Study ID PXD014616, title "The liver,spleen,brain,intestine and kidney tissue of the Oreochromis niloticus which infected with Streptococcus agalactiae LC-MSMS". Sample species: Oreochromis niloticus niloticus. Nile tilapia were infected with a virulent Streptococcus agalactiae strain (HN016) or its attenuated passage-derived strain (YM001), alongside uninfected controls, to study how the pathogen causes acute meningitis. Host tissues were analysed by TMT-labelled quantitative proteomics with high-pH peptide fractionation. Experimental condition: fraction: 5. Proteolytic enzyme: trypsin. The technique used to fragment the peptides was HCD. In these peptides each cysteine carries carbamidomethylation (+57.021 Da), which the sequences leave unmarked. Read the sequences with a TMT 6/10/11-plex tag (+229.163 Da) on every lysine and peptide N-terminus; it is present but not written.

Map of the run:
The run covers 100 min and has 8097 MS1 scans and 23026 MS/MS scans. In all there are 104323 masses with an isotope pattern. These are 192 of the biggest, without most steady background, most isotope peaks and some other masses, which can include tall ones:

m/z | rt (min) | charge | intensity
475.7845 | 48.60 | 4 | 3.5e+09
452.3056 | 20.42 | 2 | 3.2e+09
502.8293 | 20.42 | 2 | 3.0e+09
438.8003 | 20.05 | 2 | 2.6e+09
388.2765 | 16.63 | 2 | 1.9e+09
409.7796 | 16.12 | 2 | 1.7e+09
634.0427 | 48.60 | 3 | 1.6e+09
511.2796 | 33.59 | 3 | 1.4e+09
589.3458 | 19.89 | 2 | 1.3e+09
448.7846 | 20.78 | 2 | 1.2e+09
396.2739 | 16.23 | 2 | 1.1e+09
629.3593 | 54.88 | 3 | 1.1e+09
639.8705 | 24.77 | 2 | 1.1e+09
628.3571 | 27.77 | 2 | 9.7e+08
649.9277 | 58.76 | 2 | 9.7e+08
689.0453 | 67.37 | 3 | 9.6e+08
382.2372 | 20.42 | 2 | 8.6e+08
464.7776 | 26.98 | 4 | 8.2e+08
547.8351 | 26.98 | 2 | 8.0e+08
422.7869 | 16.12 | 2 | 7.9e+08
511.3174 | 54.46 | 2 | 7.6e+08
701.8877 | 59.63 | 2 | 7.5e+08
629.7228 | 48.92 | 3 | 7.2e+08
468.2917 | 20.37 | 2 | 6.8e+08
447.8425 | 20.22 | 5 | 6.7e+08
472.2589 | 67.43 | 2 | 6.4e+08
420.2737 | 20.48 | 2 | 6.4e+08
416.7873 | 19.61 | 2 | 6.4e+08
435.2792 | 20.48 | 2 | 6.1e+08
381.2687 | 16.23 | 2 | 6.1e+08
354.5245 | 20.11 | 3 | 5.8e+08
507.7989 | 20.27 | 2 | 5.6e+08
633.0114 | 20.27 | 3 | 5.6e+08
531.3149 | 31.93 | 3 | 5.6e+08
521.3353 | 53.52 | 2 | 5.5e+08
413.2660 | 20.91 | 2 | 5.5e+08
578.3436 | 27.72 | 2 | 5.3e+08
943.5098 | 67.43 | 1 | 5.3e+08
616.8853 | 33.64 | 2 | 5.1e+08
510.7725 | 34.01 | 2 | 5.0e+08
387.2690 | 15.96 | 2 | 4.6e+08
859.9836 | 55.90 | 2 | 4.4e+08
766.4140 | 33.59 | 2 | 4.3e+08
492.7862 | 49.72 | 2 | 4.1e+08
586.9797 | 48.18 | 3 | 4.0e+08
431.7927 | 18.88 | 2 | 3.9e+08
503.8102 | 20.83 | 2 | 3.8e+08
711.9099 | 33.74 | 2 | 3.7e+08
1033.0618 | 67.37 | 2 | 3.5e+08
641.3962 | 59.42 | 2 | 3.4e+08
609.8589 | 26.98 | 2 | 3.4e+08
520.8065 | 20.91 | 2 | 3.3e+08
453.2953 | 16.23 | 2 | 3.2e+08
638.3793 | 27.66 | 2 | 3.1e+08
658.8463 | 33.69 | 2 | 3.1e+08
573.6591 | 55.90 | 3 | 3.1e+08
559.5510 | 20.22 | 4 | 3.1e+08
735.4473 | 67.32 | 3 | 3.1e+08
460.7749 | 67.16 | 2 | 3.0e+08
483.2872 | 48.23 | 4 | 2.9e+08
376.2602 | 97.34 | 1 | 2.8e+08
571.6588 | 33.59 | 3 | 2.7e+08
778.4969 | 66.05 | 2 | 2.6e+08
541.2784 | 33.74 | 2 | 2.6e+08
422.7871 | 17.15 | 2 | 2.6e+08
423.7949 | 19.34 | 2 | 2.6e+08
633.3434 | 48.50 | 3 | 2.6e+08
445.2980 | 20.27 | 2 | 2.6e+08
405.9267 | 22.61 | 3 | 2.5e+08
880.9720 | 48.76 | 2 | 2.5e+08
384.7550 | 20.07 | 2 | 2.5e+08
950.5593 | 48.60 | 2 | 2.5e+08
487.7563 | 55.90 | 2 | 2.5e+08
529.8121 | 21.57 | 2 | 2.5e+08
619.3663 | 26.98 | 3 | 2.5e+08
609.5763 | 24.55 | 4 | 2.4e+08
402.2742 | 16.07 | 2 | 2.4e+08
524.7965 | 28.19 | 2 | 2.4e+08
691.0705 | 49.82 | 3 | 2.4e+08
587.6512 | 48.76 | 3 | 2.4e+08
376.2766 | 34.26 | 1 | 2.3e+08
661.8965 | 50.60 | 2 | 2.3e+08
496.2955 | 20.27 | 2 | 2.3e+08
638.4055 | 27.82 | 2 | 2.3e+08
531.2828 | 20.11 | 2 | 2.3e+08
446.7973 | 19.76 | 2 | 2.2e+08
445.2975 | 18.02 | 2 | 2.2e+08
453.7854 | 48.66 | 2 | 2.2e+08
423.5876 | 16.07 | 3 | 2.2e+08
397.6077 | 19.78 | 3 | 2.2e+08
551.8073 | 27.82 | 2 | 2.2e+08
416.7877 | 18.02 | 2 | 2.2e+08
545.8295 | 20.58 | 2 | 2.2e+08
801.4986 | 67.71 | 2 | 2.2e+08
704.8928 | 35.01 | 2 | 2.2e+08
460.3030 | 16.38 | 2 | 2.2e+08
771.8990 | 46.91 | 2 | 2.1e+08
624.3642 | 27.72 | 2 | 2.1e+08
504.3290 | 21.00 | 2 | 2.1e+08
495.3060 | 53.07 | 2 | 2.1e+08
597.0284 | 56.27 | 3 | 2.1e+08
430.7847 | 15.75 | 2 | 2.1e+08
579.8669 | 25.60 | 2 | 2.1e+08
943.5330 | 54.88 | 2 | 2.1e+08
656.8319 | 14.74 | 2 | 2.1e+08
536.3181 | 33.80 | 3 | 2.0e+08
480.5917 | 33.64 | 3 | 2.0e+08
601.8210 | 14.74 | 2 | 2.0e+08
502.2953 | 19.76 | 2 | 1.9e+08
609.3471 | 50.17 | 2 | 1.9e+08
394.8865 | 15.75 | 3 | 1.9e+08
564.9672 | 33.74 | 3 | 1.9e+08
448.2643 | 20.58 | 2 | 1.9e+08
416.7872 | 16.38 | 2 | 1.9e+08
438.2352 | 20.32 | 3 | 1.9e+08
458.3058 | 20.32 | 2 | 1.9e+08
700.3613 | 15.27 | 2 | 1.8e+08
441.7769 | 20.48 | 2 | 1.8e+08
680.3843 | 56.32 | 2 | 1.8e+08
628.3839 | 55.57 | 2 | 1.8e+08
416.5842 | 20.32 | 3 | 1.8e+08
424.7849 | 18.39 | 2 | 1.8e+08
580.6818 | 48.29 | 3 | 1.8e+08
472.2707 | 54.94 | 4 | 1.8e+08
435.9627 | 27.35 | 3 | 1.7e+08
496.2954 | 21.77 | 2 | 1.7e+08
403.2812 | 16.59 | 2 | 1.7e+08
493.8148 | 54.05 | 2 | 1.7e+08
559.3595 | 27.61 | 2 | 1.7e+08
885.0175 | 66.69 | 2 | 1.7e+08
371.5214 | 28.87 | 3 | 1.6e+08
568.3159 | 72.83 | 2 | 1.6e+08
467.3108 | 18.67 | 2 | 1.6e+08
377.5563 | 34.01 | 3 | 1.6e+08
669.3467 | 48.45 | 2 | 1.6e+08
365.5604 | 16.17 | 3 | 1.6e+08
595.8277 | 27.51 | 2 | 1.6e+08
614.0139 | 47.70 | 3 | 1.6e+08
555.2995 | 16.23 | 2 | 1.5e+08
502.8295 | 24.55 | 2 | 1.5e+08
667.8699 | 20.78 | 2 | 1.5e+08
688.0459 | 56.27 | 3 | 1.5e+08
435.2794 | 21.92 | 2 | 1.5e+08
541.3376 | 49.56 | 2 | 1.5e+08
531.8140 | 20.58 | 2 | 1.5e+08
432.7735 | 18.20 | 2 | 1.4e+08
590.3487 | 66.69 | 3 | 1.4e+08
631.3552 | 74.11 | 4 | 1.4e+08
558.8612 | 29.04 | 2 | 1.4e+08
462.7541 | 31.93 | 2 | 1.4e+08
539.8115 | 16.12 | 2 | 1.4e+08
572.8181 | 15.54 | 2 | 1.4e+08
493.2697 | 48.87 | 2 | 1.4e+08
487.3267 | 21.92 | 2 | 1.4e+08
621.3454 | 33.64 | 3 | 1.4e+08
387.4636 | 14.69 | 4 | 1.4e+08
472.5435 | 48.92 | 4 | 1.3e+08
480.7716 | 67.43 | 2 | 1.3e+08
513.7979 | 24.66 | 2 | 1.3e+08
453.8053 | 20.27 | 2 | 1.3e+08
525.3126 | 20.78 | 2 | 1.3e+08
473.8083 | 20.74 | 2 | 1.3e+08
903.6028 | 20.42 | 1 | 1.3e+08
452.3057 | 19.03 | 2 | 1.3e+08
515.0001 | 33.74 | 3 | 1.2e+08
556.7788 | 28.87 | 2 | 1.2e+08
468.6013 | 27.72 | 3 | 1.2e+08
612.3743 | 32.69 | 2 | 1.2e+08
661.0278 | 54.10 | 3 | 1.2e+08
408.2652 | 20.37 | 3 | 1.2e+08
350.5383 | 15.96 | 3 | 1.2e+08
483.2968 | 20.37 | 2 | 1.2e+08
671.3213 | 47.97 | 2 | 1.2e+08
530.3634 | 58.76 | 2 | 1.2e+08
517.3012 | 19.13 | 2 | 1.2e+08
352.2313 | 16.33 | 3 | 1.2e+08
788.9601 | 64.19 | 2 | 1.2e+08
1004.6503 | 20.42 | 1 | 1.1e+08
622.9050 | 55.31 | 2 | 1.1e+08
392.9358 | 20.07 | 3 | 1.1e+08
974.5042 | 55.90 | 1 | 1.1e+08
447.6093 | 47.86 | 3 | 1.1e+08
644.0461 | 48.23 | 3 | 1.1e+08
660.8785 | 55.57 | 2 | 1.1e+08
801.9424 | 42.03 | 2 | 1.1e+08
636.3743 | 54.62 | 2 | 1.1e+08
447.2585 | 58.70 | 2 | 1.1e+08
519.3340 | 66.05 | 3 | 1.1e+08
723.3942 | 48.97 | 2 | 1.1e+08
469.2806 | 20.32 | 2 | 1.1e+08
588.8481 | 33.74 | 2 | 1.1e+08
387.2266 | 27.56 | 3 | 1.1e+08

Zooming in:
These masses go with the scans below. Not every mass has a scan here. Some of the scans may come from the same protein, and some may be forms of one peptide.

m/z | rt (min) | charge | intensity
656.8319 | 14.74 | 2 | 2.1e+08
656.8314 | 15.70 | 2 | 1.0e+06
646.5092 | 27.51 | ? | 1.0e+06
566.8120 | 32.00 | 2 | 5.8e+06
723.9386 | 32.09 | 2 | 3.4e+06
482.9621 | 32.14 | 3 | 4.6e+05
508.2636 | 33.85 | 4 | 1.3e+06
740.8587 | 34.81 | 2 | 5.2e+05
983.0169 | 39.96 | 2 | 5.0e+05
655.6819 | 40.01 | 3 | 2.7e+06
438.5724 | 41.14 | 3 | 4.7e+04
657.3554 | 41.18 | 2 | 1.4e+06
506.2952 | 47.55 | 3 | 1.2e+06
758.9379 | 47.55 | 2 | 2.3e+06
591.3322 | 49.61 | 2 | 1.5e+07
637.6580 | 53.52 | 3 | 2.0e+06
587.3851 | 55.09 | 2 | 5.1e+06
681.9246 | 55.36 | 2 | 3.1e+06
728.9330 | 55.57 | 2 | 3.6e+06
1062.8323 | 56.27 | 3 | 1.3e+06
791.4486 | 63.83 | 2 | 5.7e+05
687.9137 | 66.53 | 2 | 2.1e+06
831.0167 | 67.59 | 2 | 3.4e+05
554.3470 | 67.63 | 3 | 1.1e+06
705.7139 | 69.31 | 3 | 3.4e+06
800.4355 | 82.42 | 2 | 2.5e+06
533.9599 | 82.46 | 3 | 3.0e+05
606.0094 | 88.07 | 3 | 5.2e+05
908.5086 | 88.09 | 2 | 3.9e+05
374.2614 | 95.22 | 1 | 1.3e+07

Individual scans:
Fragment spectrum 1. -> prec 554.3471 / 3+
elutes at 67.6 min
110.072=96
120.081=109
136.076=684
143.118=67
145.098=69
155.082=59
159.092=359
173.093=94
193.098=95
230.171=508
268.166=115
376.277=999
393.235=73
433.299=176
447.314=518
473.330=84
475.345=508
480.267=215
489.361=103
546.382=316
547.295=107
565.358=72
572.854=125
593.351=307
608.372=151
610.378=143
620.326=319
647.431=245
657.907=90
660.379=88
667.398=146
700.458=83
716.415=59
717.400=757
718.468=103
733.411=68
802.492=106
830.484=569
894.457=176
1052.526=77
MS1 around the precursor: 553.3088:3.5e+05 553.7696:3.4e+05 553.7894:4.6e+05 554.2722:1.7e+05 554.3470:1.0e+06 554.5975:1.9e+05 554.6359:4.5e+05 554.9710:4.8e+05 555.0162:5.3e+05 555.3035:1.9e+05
Leading candidate: ETSIGILATAVK, probability 99%
Ion assignments:
* 145.098 = internal AT-CO
* 155.082 = internal AT-H2O
* 173.093 = internal AT
* 230.171 = tag ion
* 376.277 = y1
* 475.345 = y2
* 546.382 = y3
* 547.295 = b3
* 647.431 = y4
* 660.379 = b4
* 700.458 = y5-H2O
* 717.400 = b5
* 718.468 = y5
* 802.492 = a6
* 830.484 = b6

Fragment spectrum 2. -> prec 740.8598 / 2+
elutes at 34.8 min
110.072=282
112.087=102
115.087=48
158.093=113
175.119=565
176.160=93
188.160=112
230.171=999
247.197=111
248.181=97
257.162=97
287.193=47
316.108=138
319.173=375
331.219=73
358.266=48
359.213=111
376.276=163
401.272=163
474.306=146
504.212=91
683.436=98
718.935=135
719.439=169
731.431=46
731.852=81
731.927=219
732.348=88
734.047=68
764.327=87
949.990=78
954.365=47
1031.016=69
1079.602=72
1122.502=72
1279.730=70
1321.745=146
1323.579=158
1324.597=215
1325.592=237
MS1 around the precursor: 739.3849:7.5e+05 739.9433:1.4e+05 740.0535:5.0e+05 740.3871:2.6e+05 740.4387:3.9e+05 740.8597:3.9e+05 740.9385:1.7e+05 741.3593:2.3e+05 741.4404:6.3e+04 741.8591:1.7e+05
Leading candidate: ECMNNESLVR, probability 90%
Ion assignments:
* 112.087 = immonium R-NH3
* 158.093 = y1-NH3
* 175.119 = y1
* 230.171 = tag ion
* 257.162 = y2-NH3
* 331.219 = a1
* 359.213 = b1
* 474.306 = y4
* 731.852 = p-H2O(2+)
* 732.348 = p-NH3(2+)
* 764.327 = b4
* 1122.502 = y9

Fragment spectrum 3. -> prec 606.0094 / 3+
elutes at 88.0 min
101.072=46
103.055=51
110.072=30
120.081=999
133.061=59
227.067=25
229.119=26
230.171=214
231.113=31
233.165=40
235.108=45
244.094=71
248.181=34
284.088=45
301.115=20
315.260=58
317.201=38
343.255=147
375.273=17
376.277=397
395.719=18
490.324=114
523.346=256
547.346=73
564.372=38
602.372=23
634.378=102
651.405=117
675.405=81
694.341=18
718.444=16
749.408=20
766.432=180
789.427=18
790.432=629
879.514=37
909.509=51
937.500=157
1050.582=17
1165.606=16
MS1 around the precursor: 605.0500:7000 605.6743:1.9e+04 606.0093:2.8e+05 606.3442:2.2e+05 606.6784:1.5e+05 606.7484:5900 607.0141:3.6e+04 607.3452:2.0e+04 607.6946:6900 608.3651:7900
Leading candidate: IFGQDFIDQFK, probability 99%
Ion assignments:
* 101.072 = immonium Q
* 120.081 = immonium F
* 229.119 = internal ID
* 230.171 = tag ion
* 244.094 = internal QD
* 301.115 = internal GQD
* 315.260 = a1
* 343.255 = b1
* 376.277 = y1
* 490.324 = b2
* 523.346 = y2
* 547.346 = b3
* 634.378 = y3-NH3
* 651.405 = y3
* 675.405 = b4
* 749.408 = y4-NH3
* 766.432 = y4
* 790.432 = b5
* 879.514 = y5
* 909.509 = a6
* 937.500 = b6
* 1050.582 = b7
* 1165.606 = b8

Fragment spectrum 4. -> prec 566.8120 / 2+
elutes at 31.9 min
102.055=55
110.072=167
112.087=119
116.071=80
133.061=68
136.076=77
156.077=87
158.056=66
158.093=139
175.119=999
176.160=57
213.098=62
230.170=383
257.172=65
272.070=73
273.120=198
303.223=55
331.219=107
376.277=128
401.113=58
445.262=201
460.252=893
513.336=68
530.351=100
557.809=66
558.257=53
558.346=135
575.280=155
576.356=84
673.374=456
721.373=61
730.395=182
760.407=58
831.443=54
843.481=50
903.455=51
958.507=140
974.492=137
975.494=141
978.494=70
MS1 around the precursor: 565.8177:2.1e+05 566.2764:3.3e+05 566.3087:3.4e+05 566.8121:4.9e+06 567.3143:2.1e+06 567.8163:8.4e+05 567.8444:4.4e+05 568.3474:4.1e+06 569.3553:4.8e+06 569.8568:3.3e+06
Leading candidate: TNLN(+0.98)GIDR, probability 99%
Ion assignments:
* 112.087 = immonium R-NH3
* 158.093 = y1-NH3
* 175.119 = y1
* 230.170 = tag ion
* 273.120 = y2-NH3
* 303.223 = a1
* 331.219 = b1
* 445.262 = b2
* 460.252 = y4
* 530.351 = a3
* 557.809 = p-H2O(2+)
* 558.257 = y5-NH3
* 558.346 = b3
* 575.280 = y5
* 673.374 = b4
* 730.395 = b5
* 843.481 = b6
* 958.507 = b7

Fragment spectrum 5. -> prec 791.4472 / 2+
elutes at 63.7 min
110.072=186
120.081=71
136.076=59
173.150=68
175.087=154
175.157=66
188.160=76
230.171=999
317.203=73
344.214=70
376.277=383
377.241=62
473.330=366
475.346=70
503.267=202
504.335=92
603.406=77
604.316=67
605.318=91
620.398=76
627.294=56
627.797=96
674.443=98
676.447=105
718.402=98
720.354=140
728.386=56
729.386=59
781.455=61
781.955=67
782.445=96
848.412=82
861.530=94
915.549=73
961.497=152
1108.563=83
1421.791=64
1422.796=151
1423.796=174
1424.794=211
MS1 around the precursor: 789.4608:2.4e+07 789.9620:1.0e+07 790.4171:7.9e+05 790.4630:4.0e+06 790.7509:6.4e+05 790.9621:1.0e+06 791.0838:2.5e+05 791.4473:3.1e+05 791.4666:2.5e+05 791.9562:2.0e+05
Leading candidate: FNNDQLFPK at M+1, probability 99%
Ion assignments:
* 120.081 = immonium F
* 230.171 = tag ion
* 376.277 = y1
* 377.241 = b1
* 473.330 = y2
* 620.398 = y3
* 720.354 = b4
* 848.412 = b5
* 961.497 = b6
* 1108.563 = b7

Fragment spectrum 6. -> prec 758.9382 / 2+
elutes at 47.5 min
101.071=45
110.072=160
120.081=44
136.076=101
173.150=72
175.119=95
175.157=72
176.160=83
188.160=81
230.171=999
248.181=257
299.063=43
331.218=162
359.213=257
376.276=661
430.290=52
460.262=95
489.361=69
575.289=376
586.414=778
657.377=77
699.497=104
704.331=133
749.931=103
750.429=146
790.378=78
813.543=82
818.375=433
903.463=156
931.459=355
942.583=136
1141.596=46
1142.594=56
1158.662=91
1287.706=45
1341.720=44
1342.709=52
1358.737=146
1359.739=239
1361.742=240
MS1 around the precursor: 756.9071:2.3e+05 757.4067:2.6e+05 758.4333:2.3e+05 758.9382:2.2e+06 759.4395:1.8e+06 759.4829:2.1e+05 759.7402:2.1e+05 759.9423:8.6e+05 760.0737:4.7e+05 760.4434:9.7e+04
Leading candidate: ETDENLPLK, probability 99%
Ion assignments:
* 230.171 = tag ion
* 331.218 = a1
* 359.213 = b1
* 376.276 = y1
* 460.262 = b2
* 489.361 = y2
* 575.289 = b3
* 586.414 = y3
* 699.497 = y4
* 704.331 = b4
* 749.931 = p-H2O(2+)
* 750.429 = p-NH3(2+)
* 790.378 = a5
* 813.543 = y5
* 818.375 = b5
* 903.463 = a6
* 931.459 = b6
* 942.583 = y6
* 1141.596 = b8
* 1142.594 = b8 iso1
* 1158.662 = y8

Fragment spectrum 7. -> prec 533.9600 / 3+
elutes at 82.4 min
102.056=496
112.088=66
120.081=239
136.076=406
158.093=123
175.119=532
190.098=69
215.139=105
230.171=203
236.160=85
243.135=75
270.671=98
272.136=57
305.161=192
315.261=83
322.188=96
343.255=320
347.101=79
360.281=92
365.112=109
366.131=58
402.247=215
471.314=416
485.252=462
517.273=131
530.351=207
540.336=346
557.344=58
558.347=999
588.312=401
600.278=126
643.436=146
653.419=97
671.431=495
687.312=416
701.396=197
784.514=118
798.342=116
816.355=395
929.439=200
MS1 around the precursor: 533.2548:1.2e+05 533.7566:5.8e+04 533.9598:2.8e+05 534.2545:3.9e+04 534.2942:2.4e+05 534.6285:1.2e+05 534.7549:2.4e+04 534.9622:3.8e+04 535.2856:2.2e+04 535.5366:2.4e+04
Leading candidate: LQSLLESDYFR, probability 99%
Ion assignments:
* 102.056 = immonium E
* 112.088 = immonium R-NH3
* 120.081 = immonium F
* 136.076 = immonium Y
* 158.093 = y1-NH3
* 175.119 = y1
* 215.139 = internal LE-CO
* 230.171 = tag ion
* 243.135 = internal LE
* 305.161 = y2-NH3
* 315.261 = a1
* 322.188 = y2
* 343.255 = b1
* 366.131 = internal SDY
* 471.314 = b2
* 485.252 = y3
* 530.351 = a3
* 540.336 = b3-H2O
* 558.347 = b3
* 600.278 = y4
* 643.436 = a4
* 653.419 = b4-H2O
* 671.431 = b4
* 687.312 = y5
* 784.514 = b5
* 798.342 = y6-H2O
* 816.355 = y6
* 929.439 = y7

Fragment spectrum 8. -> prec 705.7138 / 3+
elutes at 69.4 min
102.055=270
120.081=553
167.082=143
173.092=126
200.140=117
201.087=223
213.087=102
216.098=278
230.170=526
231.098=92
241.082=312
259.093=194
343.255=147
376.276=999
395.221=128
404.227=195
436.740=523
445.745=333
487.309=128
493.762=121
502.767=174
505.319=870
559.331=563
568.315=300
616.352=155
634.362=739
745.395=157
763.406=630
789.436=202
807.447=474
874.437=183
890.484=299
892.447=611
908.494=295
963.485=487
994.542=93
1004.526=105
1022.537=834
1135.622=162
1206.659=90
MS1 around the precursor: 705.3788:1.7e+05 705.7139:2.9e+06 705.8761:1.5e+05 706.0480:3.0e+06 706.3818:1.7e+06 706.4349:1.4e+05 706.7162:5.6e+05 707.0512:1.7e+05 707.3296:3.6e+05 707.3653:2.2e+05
Leading candidate: unassigned

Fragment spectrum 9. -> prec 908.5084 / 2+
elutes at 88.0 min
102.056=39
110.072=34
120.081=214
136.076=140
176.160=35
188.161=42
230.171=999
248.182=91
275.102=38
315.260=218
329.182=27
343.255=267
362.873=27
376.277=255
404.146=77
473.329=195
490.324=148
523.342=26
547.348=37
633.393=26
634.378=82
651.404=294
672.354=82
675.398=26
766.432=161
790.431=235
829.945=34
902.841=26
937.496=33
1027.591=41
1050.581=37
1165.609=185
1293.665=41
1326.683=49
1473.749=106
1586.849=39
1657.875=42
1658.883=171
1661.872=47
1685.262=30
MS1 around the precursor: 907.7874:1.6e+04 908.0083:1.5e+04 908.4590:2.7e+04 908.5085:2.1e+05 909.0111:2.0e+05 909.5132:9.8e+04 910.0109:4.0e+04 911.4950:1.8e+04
Same neutral mass as scan 3, at another charge and at about the same time. The peaks in common include scan 3's b5, b6, b7, b8, y1, y2, y3 and y4.
Leading candidate: IFGQDFIDQFK, probability 99%
Ion assignments:
* 120.081 = immonium F
* 230.171 = tag ion
* 315.260 = a1
* 343.255 = b1
* 376.277 = y1
* 490.324 = b2
* 523.342 = y2
* 547.348 = b3
* 633.393 = y3-H2O
* 634.378 = y3-NH3
* 651.404 = y3
* 675.398 = b4
* 766.432 = y4
* 790.431 = b5
* 937.496 = b6
* 1050.581 = b7
* 1165.609 = b8
* 1293.665 = b9
* 1326.683 = y9
* 1473.749 = y10

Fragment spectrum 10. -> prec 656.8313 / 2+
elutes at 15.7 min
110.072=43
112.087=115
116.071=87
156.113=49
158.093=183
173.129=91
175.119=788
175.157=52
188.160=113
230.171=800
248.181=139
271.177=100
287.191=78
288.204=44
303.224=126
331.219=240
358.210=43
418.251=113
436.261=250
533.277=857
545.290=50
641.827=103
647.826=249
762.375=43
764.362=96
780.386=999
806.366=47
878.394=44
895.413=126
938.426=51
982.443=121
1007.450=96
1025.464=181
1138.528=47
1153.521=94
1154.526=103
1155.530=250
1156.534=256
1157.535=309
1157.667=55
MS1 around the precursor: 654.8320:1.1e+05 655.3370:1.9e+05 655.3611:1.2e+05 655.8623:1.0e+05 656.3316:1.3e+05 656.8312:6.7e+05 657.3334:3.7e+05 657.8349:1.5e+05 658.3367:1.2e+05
Leading candidate: TSDSSGSSSIR, probability 99%
Ion assignments:
* 112.087 = immonium R-NH3
* 158.093 = y1-NH3
* 175.119 = y1
* 230.171 = tag ion
* 271.177 = y2-NH3
* 288.204 = y2
* 303.224 = a1
* 331.219 = b1
* 358.210 = y3-NH3
* 418.251 = b2
* 533.277 = b3
* 647.826 = p-H2O(2+)
* 762.375 = y8-H2O
* 764.362 = b6
* 780.386 = y8
* 878.394 = y9-NH3
* 895.413 = y9
* 938.426 = b8
* 982.443 = y10
* 1007.450 = b9-H2O
* 1025.464 = b9

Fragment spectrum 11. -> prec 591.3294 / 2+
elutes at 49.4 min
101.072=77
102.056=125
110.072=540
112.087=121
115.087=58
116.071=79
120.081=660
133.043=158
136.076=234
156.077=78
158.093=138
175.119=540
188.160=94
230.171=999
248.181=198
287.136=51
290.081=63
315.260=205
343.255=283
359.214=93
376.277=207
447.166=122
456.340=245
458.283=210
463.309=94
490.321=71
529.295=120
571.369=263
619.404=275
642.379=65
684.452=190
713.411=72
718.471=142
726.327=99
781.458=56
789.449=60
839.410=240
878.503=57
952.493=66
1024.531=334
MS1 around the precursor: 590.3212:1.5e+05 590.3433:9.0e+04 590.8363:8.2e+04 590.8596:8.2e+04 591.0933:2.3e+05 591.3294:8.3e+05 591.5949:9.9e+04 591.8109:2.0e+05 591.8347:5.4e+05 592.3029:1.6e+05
Leading candidate: ILYVCER, probability 90%
Ion assignments:
* 102.056 = immonium E
* 112.087 = immonium R-NH3
* 133.043 = immonium C(cam)
* 136.076 = immonium Y
* 158.093 = y1-NH3
* 175.119 = y1
* 230.171 = tag ion
* 287.136 = y2-NH3
* 315.260 = a1
* 343.255 = b1
* 447.166 = y3-NH3
* 456.340 = b2
* 619.404 = b3
* 718.471 = b4
* 726.327 = y5
* 839.410 = y6
* 878.503 = b5

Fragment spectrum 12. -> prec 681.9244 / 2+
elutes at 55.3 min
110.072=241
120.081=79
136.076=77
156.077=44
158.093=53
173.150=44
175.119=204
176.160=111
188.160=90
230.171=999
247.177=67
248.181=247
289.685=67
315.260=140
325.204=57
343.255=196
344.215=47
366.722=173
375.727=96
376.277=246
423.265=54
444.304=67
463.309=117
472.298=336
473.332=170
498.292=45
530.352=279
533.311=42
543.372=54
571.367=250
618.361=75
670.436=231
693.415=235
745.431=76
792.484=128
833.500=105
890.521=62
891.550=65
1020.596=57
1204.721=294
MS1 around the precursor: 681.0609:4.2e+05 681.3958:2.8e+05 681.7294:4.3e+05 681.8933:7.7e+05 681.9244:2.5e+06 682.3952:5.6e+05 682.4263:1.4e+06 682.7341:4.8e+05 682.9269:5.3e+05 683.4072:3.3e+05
Leading candidate: LEVVYGPK, probability 99%
Ion assignments:
* 136.076 = immonium Y
* 230.171 = tag ion
* 315.260 = a1
* 343.255 = b1
* 376.277 = y1
* 444.304 = a2
* 472.298 = b2
* 473.332 = y2
* 530.352 = y3
* 543.372 = a3
* 571.367 = b3
* 670.436 = b4
* 693.415 = y4
* 792.484 = y5
* 833.500 = b5
* 890.521 = b6
* 891.550 = y6
* 1020.596 = y7

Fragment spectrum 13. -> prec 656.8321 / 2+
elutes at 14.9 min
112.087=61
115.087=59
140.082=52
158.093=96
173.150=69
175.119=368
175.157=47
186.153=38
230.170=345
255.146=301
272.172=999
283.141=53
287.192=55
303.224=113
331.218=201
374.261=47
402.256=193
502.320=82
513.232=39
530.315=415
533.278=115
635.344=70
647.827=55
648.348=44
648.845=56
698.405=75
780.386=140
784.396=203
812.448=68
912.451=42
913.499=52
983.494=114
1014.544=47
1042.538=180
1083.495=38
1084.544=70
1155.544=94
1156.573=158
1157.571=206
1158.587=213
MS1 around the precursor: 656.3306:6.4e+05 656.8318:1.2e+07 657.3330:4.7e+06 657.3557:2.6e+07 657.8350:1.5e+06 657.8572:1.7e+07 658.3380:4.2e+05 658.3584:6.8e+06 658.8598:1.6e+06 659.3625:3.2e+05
Same precursor as scan 10. The peaks in common include scan 10's b1, b3, y1 and y8.
Leading candidate: TSDSSGSSSIR, probability 90%
Ion assignments:
* 112.087 = immonium R-NH3
* 158.093 = y1-NH3
* 175.119 = y1
* 230.170 = tag ion
* 303.224 = a1
* 331.218 = b1
* 533.278 = b3
* 647.827 = p-H2O(2+)
* 780.386 = y8
Looks chimeric with: TAQPANTEPR (2+), giving y2 272.172, b2 402.256, b3 530.315, b5 698.405, y7 784.396, b6 812.448, y8 912.451, b7 913.499, y9 983.494, b8 1042.538

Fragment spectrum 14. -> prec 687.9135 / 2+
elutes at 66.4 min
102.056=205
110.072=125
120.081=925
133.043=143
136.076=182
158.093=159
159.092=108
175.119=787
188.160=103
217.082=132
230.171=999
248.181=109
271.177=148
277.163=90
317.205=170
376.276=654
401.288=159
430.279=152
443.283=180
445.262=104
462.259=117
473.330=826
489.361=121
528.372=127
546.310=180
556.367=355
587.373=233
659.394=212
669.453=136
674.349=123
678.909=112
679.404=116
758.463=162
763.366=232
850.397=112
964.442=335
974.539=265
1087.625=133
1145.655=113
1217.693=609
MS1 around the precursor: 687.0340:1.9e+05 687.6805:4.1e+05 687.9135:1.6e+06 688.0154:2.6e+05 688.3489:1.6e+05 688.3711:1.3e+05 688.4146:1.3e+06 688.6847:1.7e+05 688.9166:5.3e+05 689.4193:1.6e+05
Leading candidate: SQTLVSEILR, probability 99%
Ion assignments:
* 102.056 = immonium E
* 158.093 = y1-NH3
* 175.119 = y1
* 230.171 = tag ion
* 271.177 = y2-NH3
* 317.205 = b1
* 401.288 = y3
* 445.262 = b2
* 546.310 = b3
* 659.394 = b4
* 678.909 = p-H2O(2+)
* 679.404 = p-NH3(2+)
* 758.463 = b5
* 974.539 = b7
* 1087.625 = b8

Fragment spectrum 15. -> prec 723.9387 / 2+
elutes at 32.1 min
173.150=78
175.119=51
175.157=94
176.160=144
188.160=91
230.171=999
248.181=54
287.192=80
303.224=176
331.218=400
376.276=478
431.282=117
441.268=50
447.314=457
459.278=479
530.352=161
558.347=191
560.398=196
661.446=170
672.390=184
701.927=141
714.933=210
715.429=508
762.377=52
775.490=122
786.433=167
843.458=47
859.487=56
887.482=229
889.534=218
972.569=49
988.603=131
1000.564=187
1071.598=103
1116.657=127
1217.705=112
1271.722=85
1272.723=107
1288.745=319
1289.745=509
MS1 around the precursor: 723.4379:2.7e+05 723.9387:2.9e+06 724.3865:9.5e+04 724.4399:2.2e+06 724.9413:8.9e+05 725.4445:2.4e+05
Leading candidate: TQVNNTIAK, probability 99%
Ion assignments:
* 230.171 = tag ion
* 303.224 = a1
* 331.218 = b1
* 376.276 = y1
* 431.282 = a2
* 441.268 = b2-H2O
* 447.314 = y2
* 459.278 = b2
* 530.352 = a3
* 558.347 = b3
* 560.398 = y3
* 661.446 = y4
* 672.390 = b4
* 714.933 = p-H2O(2+)
* 715.429 = p-NH3(2+)
* 775.490 = y5
* 786.433 = b5
* 859.487 = a6
* 887.482 = b6
* 889.534 = y6
* 972.569 = a7
* 988.603 = y7
* 1000.564 = b7
* 1071.598 = b8
* 1116.657 = y8

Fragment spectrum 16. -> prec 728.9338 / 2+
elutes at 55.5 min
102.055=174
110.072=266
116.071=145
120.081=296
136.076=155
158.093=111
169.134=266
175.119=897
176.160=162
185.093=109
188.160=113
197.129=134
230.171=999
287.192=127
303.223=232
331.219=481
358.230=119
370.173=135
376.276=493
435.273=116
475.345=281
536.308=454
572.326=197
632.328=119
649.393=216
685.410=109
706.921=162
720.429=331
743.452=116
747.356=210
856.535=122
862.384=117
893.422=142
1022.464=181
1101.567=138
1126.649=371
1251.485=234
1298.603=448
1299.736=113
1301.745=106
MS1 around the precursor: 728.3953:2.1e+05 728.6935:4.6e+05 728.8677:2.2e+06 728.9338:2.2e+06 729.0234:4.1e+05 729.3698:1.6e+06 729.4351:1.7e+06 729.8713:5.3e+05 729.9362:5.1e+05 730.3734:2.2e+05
Leading candidate: TPTTILLTPDR, probability 90%
Ion assignments:
* 158.093 = y1-NH3
* 175.119 = y1
* 230.171 = tag ion
* 303.223 = a1
* 331.219 = b1
* 370.173 = y3-NH3
* 743.452 = b5
* 856.535 = b6
* 1126.649 = y10

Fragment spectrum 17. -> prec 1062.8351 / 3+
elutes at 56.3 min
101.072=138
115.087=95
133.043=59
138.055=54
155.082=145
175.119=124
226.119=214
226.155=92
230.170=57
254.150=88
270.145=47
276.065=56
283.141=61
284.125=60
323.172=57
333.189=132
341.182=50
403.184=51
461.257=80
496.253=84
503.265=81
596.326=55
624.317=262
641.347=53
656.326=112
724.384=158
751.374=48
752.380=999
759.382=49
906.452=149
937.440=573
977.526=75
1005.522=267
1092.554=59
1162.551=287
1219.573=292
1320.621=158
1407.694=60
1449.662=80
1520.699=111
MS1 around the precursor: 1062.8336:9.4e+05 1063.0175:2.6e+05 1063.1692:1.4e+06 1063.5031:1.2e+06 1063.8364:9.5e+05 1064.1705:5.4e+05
Leading candidate: SGSYQPGVSSLDCVAETGPQPSEQYGTR, probability 99%
Ion assignments:
* 101.072 = immonium Q
* 133.043 = immonium C(cam)
* 155.082 = internal PG
* 175.119 = y1
* 226.119 = internal QP
* 230.170 = tag ion
* 254.150 = internal PGV
* 276.065 = internal DC
* 283.141 = internal QPG
* 323.172 = internal PQP
* 333.189 = y3
* 341.182 = internal PGVS
* 403.184 = internal SSLD
* 461.257 = b3
* 496.253 = y4
* 596.326 = a4
* 624.317 = b4
* 724.384 = a5
* 752.380 = b5
* 906.452 = b7
* 937.440 = y8
* 977.526 = a8
* 1005.522 = b8
* 1092.554 = b9
* 1162.551 = y10
* 1219.573 = y11
* 1320.621 = y12
* 1407.694 = b12
* 1449.662 = y13
* 1520.699 = y14

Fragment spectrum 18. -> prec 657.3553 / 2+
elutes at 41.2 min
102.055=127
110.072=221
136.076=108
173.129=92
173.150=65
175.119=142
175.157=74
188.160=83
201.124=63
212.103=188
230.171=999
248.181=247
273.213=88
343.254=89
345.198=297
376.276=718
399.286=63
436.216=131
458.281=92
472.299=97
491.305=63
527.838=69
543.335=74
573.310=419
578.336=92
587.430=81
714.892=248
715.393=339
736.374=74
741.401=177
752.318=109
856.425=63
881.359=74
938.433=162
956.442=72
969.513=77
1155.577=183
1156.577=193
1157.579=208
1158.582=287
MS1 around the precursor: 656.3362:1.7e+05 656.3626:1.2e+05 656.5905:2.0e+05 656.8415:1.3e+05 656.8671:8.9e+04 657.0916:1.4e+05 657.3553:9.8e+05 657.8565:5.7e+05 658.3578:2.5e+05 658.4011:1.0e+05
Leading candidate: DLDYSDK, probability 99%
Ion assignments:
* 136.076 = immonium Y
* 230.171 = tag ion
* 345.198 = b1
* 376.276 = y1
* 458.281 = b2
* 491.305 = y2
* 573.310 = b3
* 578.336 = y3
* 736.374 = b4
* 741.401 = y4
* 856.425 = y5
* 938.433 = b6
* 969.513 = y6

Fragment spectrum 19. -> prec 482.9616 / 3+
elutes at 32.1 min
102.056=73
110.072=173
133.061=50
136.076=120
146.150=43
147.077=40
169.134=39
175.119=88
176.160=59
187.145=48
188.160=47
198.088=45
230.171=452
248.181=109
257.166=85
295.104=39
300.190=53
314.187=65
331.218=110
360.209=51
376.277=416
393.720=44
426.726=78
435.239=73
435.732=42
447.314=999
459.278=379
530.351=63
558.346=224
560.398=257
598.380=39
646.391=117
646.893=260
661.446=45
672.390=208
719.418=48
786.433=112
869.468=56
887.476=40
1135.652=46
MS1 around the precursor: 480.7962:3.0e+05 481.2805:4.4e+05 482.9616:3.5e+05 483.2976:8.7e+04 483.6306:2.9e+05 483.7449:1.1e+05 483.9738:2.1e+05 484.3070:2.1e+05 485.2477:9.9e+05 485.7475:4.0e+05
Same neutral mass as scan 15, at another charge and at about the same time. Recurring here: that scan's b3, b4, b5, b6, y1, y2, y3 and y4.
Leading candidate: TQVNNTIAK, probability 99%
Ion assignments:
* 230.171 = tag ion
* 331.218 = b1
* 376.277 = y1
* 447.314 = y2
* 459.278 = b2
* 530.351 = a3
* 558.346 = b3
* 560.398 = y3
* 661.446 = y4
* 672.390 = b4
* 786.433 = b5
* 869.468 = b6-H2O
* 887.476 = b6

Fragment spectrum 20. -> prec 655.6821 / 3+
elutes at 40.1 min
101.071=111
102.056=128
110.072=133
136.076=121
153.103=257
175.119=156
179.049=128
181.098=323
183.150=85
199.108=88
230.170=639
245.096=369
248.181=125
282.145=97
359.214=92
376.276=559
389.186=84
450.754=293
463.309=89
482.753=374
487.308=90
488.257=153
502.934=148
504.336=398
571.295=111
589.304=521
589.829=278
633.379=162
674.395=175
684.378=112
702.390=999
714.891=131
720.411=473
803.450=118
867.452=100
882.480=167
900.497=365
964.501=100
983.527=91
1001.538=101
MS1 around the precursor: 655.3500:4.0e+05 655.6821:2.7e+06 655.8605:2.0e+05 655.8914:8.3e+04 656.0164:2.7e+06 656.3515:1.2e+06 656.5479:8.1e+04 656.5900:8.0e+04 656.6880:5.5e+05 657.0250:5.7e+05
Leading candidate: EETLPTTPM(+15.99)SEQK, probability 99%
Ion assignments:
* 101.071 = immonium Q
* 102.056 = immonium E
* 181.098 = internal PT-H2O
* 199.108 = internal PT
* 230.170 = tag ion
* 245.096 = internal PM(+15.99)
* 359.214 = b1
* 376.276 = y1
* 450.754 = y6-CH4SO(2+)
* 482.753 = y6(2+)
* 487.308 = y2-NH3
* 488.257 = b2
* 504.336 = y2
* 571.295 = b3-H2O
* 589.304 = b3
* 633.379 = y3
* 674.395 = a4
* 684.378 = b4-H2O
* 702.390 = b4
* 720.411 = y4
* 803.450 = y5-CH4SO
* 867.452 = y5
* 882.480 = b6-H2O
* 900.497 = b6
* 964.501 = y6
* 983.527 = b7-H2O
* 1001.538 = b7

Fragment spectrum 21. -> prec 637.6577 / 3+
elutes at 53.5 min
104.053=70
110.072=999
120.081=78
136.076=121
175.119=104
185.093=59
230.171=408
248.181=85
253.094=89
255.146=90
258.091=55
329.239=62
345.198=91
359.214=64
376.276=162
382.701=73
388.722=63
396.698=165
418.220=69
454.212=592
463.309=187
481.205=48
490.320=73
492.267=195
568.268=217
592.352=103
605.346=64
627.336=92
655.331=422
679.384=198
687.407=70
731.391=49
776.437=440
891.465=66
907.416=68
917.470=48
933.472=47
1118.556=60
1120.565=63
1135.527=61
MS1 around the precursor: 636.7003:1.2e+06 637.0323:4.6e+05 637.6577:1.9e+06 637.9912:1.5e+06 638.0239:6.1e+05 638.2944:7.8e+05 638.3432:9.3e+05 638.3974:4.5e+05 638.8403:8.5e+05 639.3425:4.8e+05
Leading candidate: DFYHDLDPSESK, probability 99%
Ion assignments:
* 110.072 = immonium H
* 120.081 = immonium F
* 136.076 = immonium Y
* 185.093 = internal PS
* 230.171 = tag ion
* 253.094 = internal HD
* 345.198 = b1
* 376.276 = y1
* 388.722 = y5(2+)
* 396.698 = b4(2+)
* 454.212 = b5(2+)
* 463.309 = y2
* 481.205 = internal HDLD
* 492.267 = b2
* 568.268 = b7(2+)
* 592.352 = y3
* 627.336 = a3
* 655.331 = b3
* 679.384 = y4
* 776.437 = y5
* 891.465 = y6
* 907.416 = b5
* 1135.527 = b7

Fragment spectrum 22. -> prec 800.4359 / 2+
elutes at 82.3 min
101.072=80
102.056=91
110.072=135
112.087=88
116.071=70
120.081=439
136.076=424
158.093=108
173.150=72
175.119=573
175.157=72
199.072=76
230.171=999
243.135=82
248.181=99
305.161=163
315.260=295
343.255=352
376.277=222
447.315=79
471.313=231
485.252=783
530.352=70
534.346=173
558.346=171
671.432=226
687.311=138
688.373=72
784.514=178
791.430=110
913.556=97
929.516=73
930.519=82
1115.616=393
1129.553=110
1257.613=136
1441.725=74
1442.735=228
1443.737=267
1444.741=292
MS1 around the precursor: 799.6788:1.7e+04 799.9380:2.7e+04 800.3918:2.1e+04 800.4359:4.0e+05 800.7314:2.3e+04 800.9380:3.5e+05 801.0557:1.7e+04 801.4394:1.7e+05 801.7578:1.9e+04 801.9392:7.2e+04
Same neutral mass as scan 7, at another charge and at about the same time. The peaks in common include that scan's b1, b2, b3, b4, b5, y1, y3 and y5.
Leading candidate: LQSLLESDYFR, probability 99%
Ion assignments:
* 101.072 = immonium Q
* 102.056 = immonium E
* 112.087 = immonium R-NH3
* 120.081 = immonium F
* 136.076 = immonium Y
* 158.093 = y1-NH3
* 175.119 = y1
* 230.171 = tag ion
* 243.135 = internal LE
* 305.161 = y2-NH3
* 315.260 = a1
* 343.255 = b1
* 471.313 = b2
* 485.252 = y3
* 530.352 = a3
* 558.346 = b3
* 671.432 = b4
* 687.311 = y5
* 784.514 = b5
* 791.430 = p-H2O(2+)
* 913.556 = b6
* 1115.616 = b8
* 1129.553 = y9
* 1257.613 = y10

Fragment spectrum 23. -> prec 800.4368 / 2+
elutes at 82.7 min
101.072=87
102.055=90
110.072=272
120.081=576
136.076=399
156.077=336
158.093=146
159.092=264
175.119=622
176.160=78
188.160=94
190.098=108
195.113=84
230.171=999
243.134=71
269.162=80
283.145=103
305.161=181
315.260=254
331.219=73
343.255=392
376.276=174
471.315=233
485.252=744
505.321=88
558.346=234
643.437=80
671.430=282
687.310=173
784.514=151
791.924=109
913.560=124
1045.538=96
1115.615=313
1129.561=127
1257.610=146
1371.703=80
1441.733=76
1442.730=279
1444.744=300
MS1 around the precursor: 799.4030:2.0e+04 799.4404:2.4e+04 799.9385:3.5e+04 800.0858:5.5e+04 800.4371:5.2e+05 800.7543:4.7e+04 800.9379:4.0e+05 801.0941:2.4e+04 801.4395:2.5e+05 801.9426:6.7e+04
Same neutral mass as scan 7, in a different charge state and at about the same time. Recurring here: scan 7's b1, b2, b3, b4, b5, y1, y3 and y5.
Leading candidate: LQSLLESDYFR, probability 99%
Ion assignments:
* 101.072 = immonium Q
* 102.055 = immonium E
* 120.081 = immonium F
* 136.076 = immonium Y
* 158.093 = y1-NH3
* 175.119 = y1
* 230.171 = tag ion
* 243.134 = internal LE
* 305.161 = y2-NH3
* 315.260 = a1
* 343.255 = b1
* 471.315 = b2
* 485.252 = y3
* 558.346 = b3
* 643.437 = a4
* 671.430 = b4
* 687.310 = y5
* 784.514 = b5
* 791.924 = p-NH3(2+)
* 913.560 = b6
* 1115.615 = b8
* 1129.561 = y9
* 1257.610 = y10

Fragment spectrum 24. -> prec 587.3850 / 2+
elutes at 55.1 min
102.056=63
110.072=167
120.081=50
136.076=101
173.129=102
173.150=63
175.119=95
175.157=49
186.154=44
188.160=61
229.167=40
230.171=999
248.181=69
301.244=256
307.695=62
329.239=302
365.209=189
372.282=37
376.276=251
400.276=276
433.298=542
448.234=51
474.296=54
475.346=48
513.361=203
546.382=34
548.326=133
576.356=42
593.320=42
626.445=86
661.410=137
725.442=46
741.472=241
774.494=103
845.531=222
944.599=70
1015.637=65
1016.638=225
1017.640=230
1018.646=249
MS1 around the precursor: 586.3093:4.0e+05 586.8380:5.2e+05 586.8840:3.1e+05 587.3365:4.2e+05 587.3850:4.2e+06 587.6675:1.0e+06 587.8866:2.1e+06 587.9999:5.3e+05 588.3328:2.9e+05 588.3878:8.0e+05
Leading candidate: VALLDGK, probability 45%; VALIDGK, probability 45%
Leucine and isoleucine cannot be told apart here.
Ion assignments, taking the likeliest candidate:
* 230.171 = tag ion
* 301.244 = a1
* 329.239 = b1
* 372.282 = a2
* 376.276 = y1
* 400.276 = b2
* 433.298 = y2
* 513.361 = b3
* 548.326 = y3
* 626.445 = b4
* 661.410 = y4
* 741.472 = b5
* 774.494 = y5
* 845.531 = y6

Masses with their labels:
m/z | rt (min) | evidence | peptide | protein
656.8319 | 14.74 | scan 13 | TSDSSGSSSIR | Ig-like domain-containing protein (A0A669DPZ3)
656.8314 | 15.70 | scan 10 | TSDSSGSSSIR | Ig-like domain-containing protein (A0A669DPZ3)
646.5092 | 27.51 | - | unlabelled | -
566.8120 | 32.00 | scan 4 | TNLN(+0.98)GIDR | TGM2
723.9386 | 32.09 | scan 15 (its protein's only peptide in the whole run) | TQVNNTIAK | rtn3 (rests on one peptide)
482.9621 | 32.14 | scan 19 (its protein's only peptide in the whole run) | TQVNNTIAK | rtn3 (rests on one peptide)
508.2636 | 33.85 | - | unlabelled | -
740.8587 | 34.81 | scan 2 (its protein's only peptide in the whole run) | ECMNNESLVR | DH domain-containing protein (A0A669BJ49) (rests on one peptide)
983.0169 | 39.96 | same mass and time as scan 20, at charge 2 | EETLPTTPM(+15.99)SEQK | rps3
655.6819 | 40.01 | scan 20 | EETLPTTPM(+15.99)SEQK | rps3
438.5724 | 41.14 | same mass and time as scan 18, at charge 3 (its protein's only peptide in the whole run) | DLDYSDK | SRPRA (rests on one peptide)
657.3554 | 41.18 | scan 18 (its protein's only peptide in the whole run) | DLDYSDK | SRPRA (rests on one peptide)
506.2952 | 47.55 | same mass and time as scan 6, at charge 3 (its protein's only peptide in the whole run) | ETDENLPLK | DSC2 (rests on one peptide)
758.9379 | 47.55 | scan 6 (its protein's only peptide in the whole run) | ETDENLPLK | DSC2 (rests on one peptide)
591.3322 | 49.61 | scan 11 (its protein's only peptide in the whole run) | ILYVCER | NADPH oxidase 2 (A0A669CBA5) (rests on one peptide)
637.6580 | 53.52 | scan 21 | DFYHDLDPSESK | HSPA12A
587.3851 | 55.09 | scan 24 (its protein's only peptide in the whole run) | VALLDGK (I or L uncertain) | WDR82 (rests on one peptide)
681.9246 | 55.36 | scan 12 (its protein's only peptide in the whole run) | LEVVYGPK | EHHADH (rests on one peptide)
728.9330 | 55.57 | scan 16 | TPTTILLTPDR | HSPA12A
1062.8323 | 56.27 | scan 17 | SGSYQPGVSSLDCVAETGPQPSEQYGTR | TGM2
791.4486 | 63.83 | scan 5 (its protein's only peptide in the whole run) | FNNDQLFPK at M+1 | ero1a (rests on one peptide)
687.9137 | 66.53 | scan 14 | SQTLVSEILR | Ig-like domain-containing protein (A0A669DPZ3)
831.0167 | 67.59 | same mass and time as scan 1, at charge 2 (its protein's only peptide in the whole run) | ETSIGILATAVK | PM20D1 (rests on one peptide)
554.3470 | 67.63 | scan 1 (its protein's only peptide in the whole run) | ETSIGILATAVK | PM20D1 (rests on one peptide)
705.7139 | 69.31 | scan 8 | unlabelled | -
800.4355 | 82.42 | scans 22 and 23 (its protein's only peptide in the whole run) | LQSLLESDYFR | ero1a (rests on one peptide)
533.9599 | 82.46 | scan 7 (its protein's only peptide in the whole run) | LQSLLESDYFR | ero1a (rests on one peptide)
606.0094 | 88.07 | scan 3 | IFGQDFIDQFK | HSPA12A
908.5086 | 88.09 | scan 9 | IFGQDFIDQFK | HSPA12A
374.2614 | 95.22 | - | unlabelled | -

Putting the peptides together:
- Scans 3, 9, 16 and 21: 3 peptides of Heat shock 70 kDa protein 12A (HSPA12A, A0A669BMA4). These scans cover residues 97-107, 118-129 and 360-370 of its 671 residues.
- Scans 4 and 17: 2 peptides of Protein-glutamine gamma-glutamyltransferase 2 (TGM2, A0A669BIR4). These scans cover residues 31-38 and 55-82 of its 683 residues.
- Scans 5, 7, 22 and 23: 2 peptides of ERO1-like protein alpha (ero1a, I3JJ71). These scans cover residues 44-63 of its 459 residues.
- Scans 10, 13 and 14: 2 peptides of Ig-like domain-containing protein (A0A669DPZ3). These scans cover residues 176-186 and 229-238 of its 245 residues.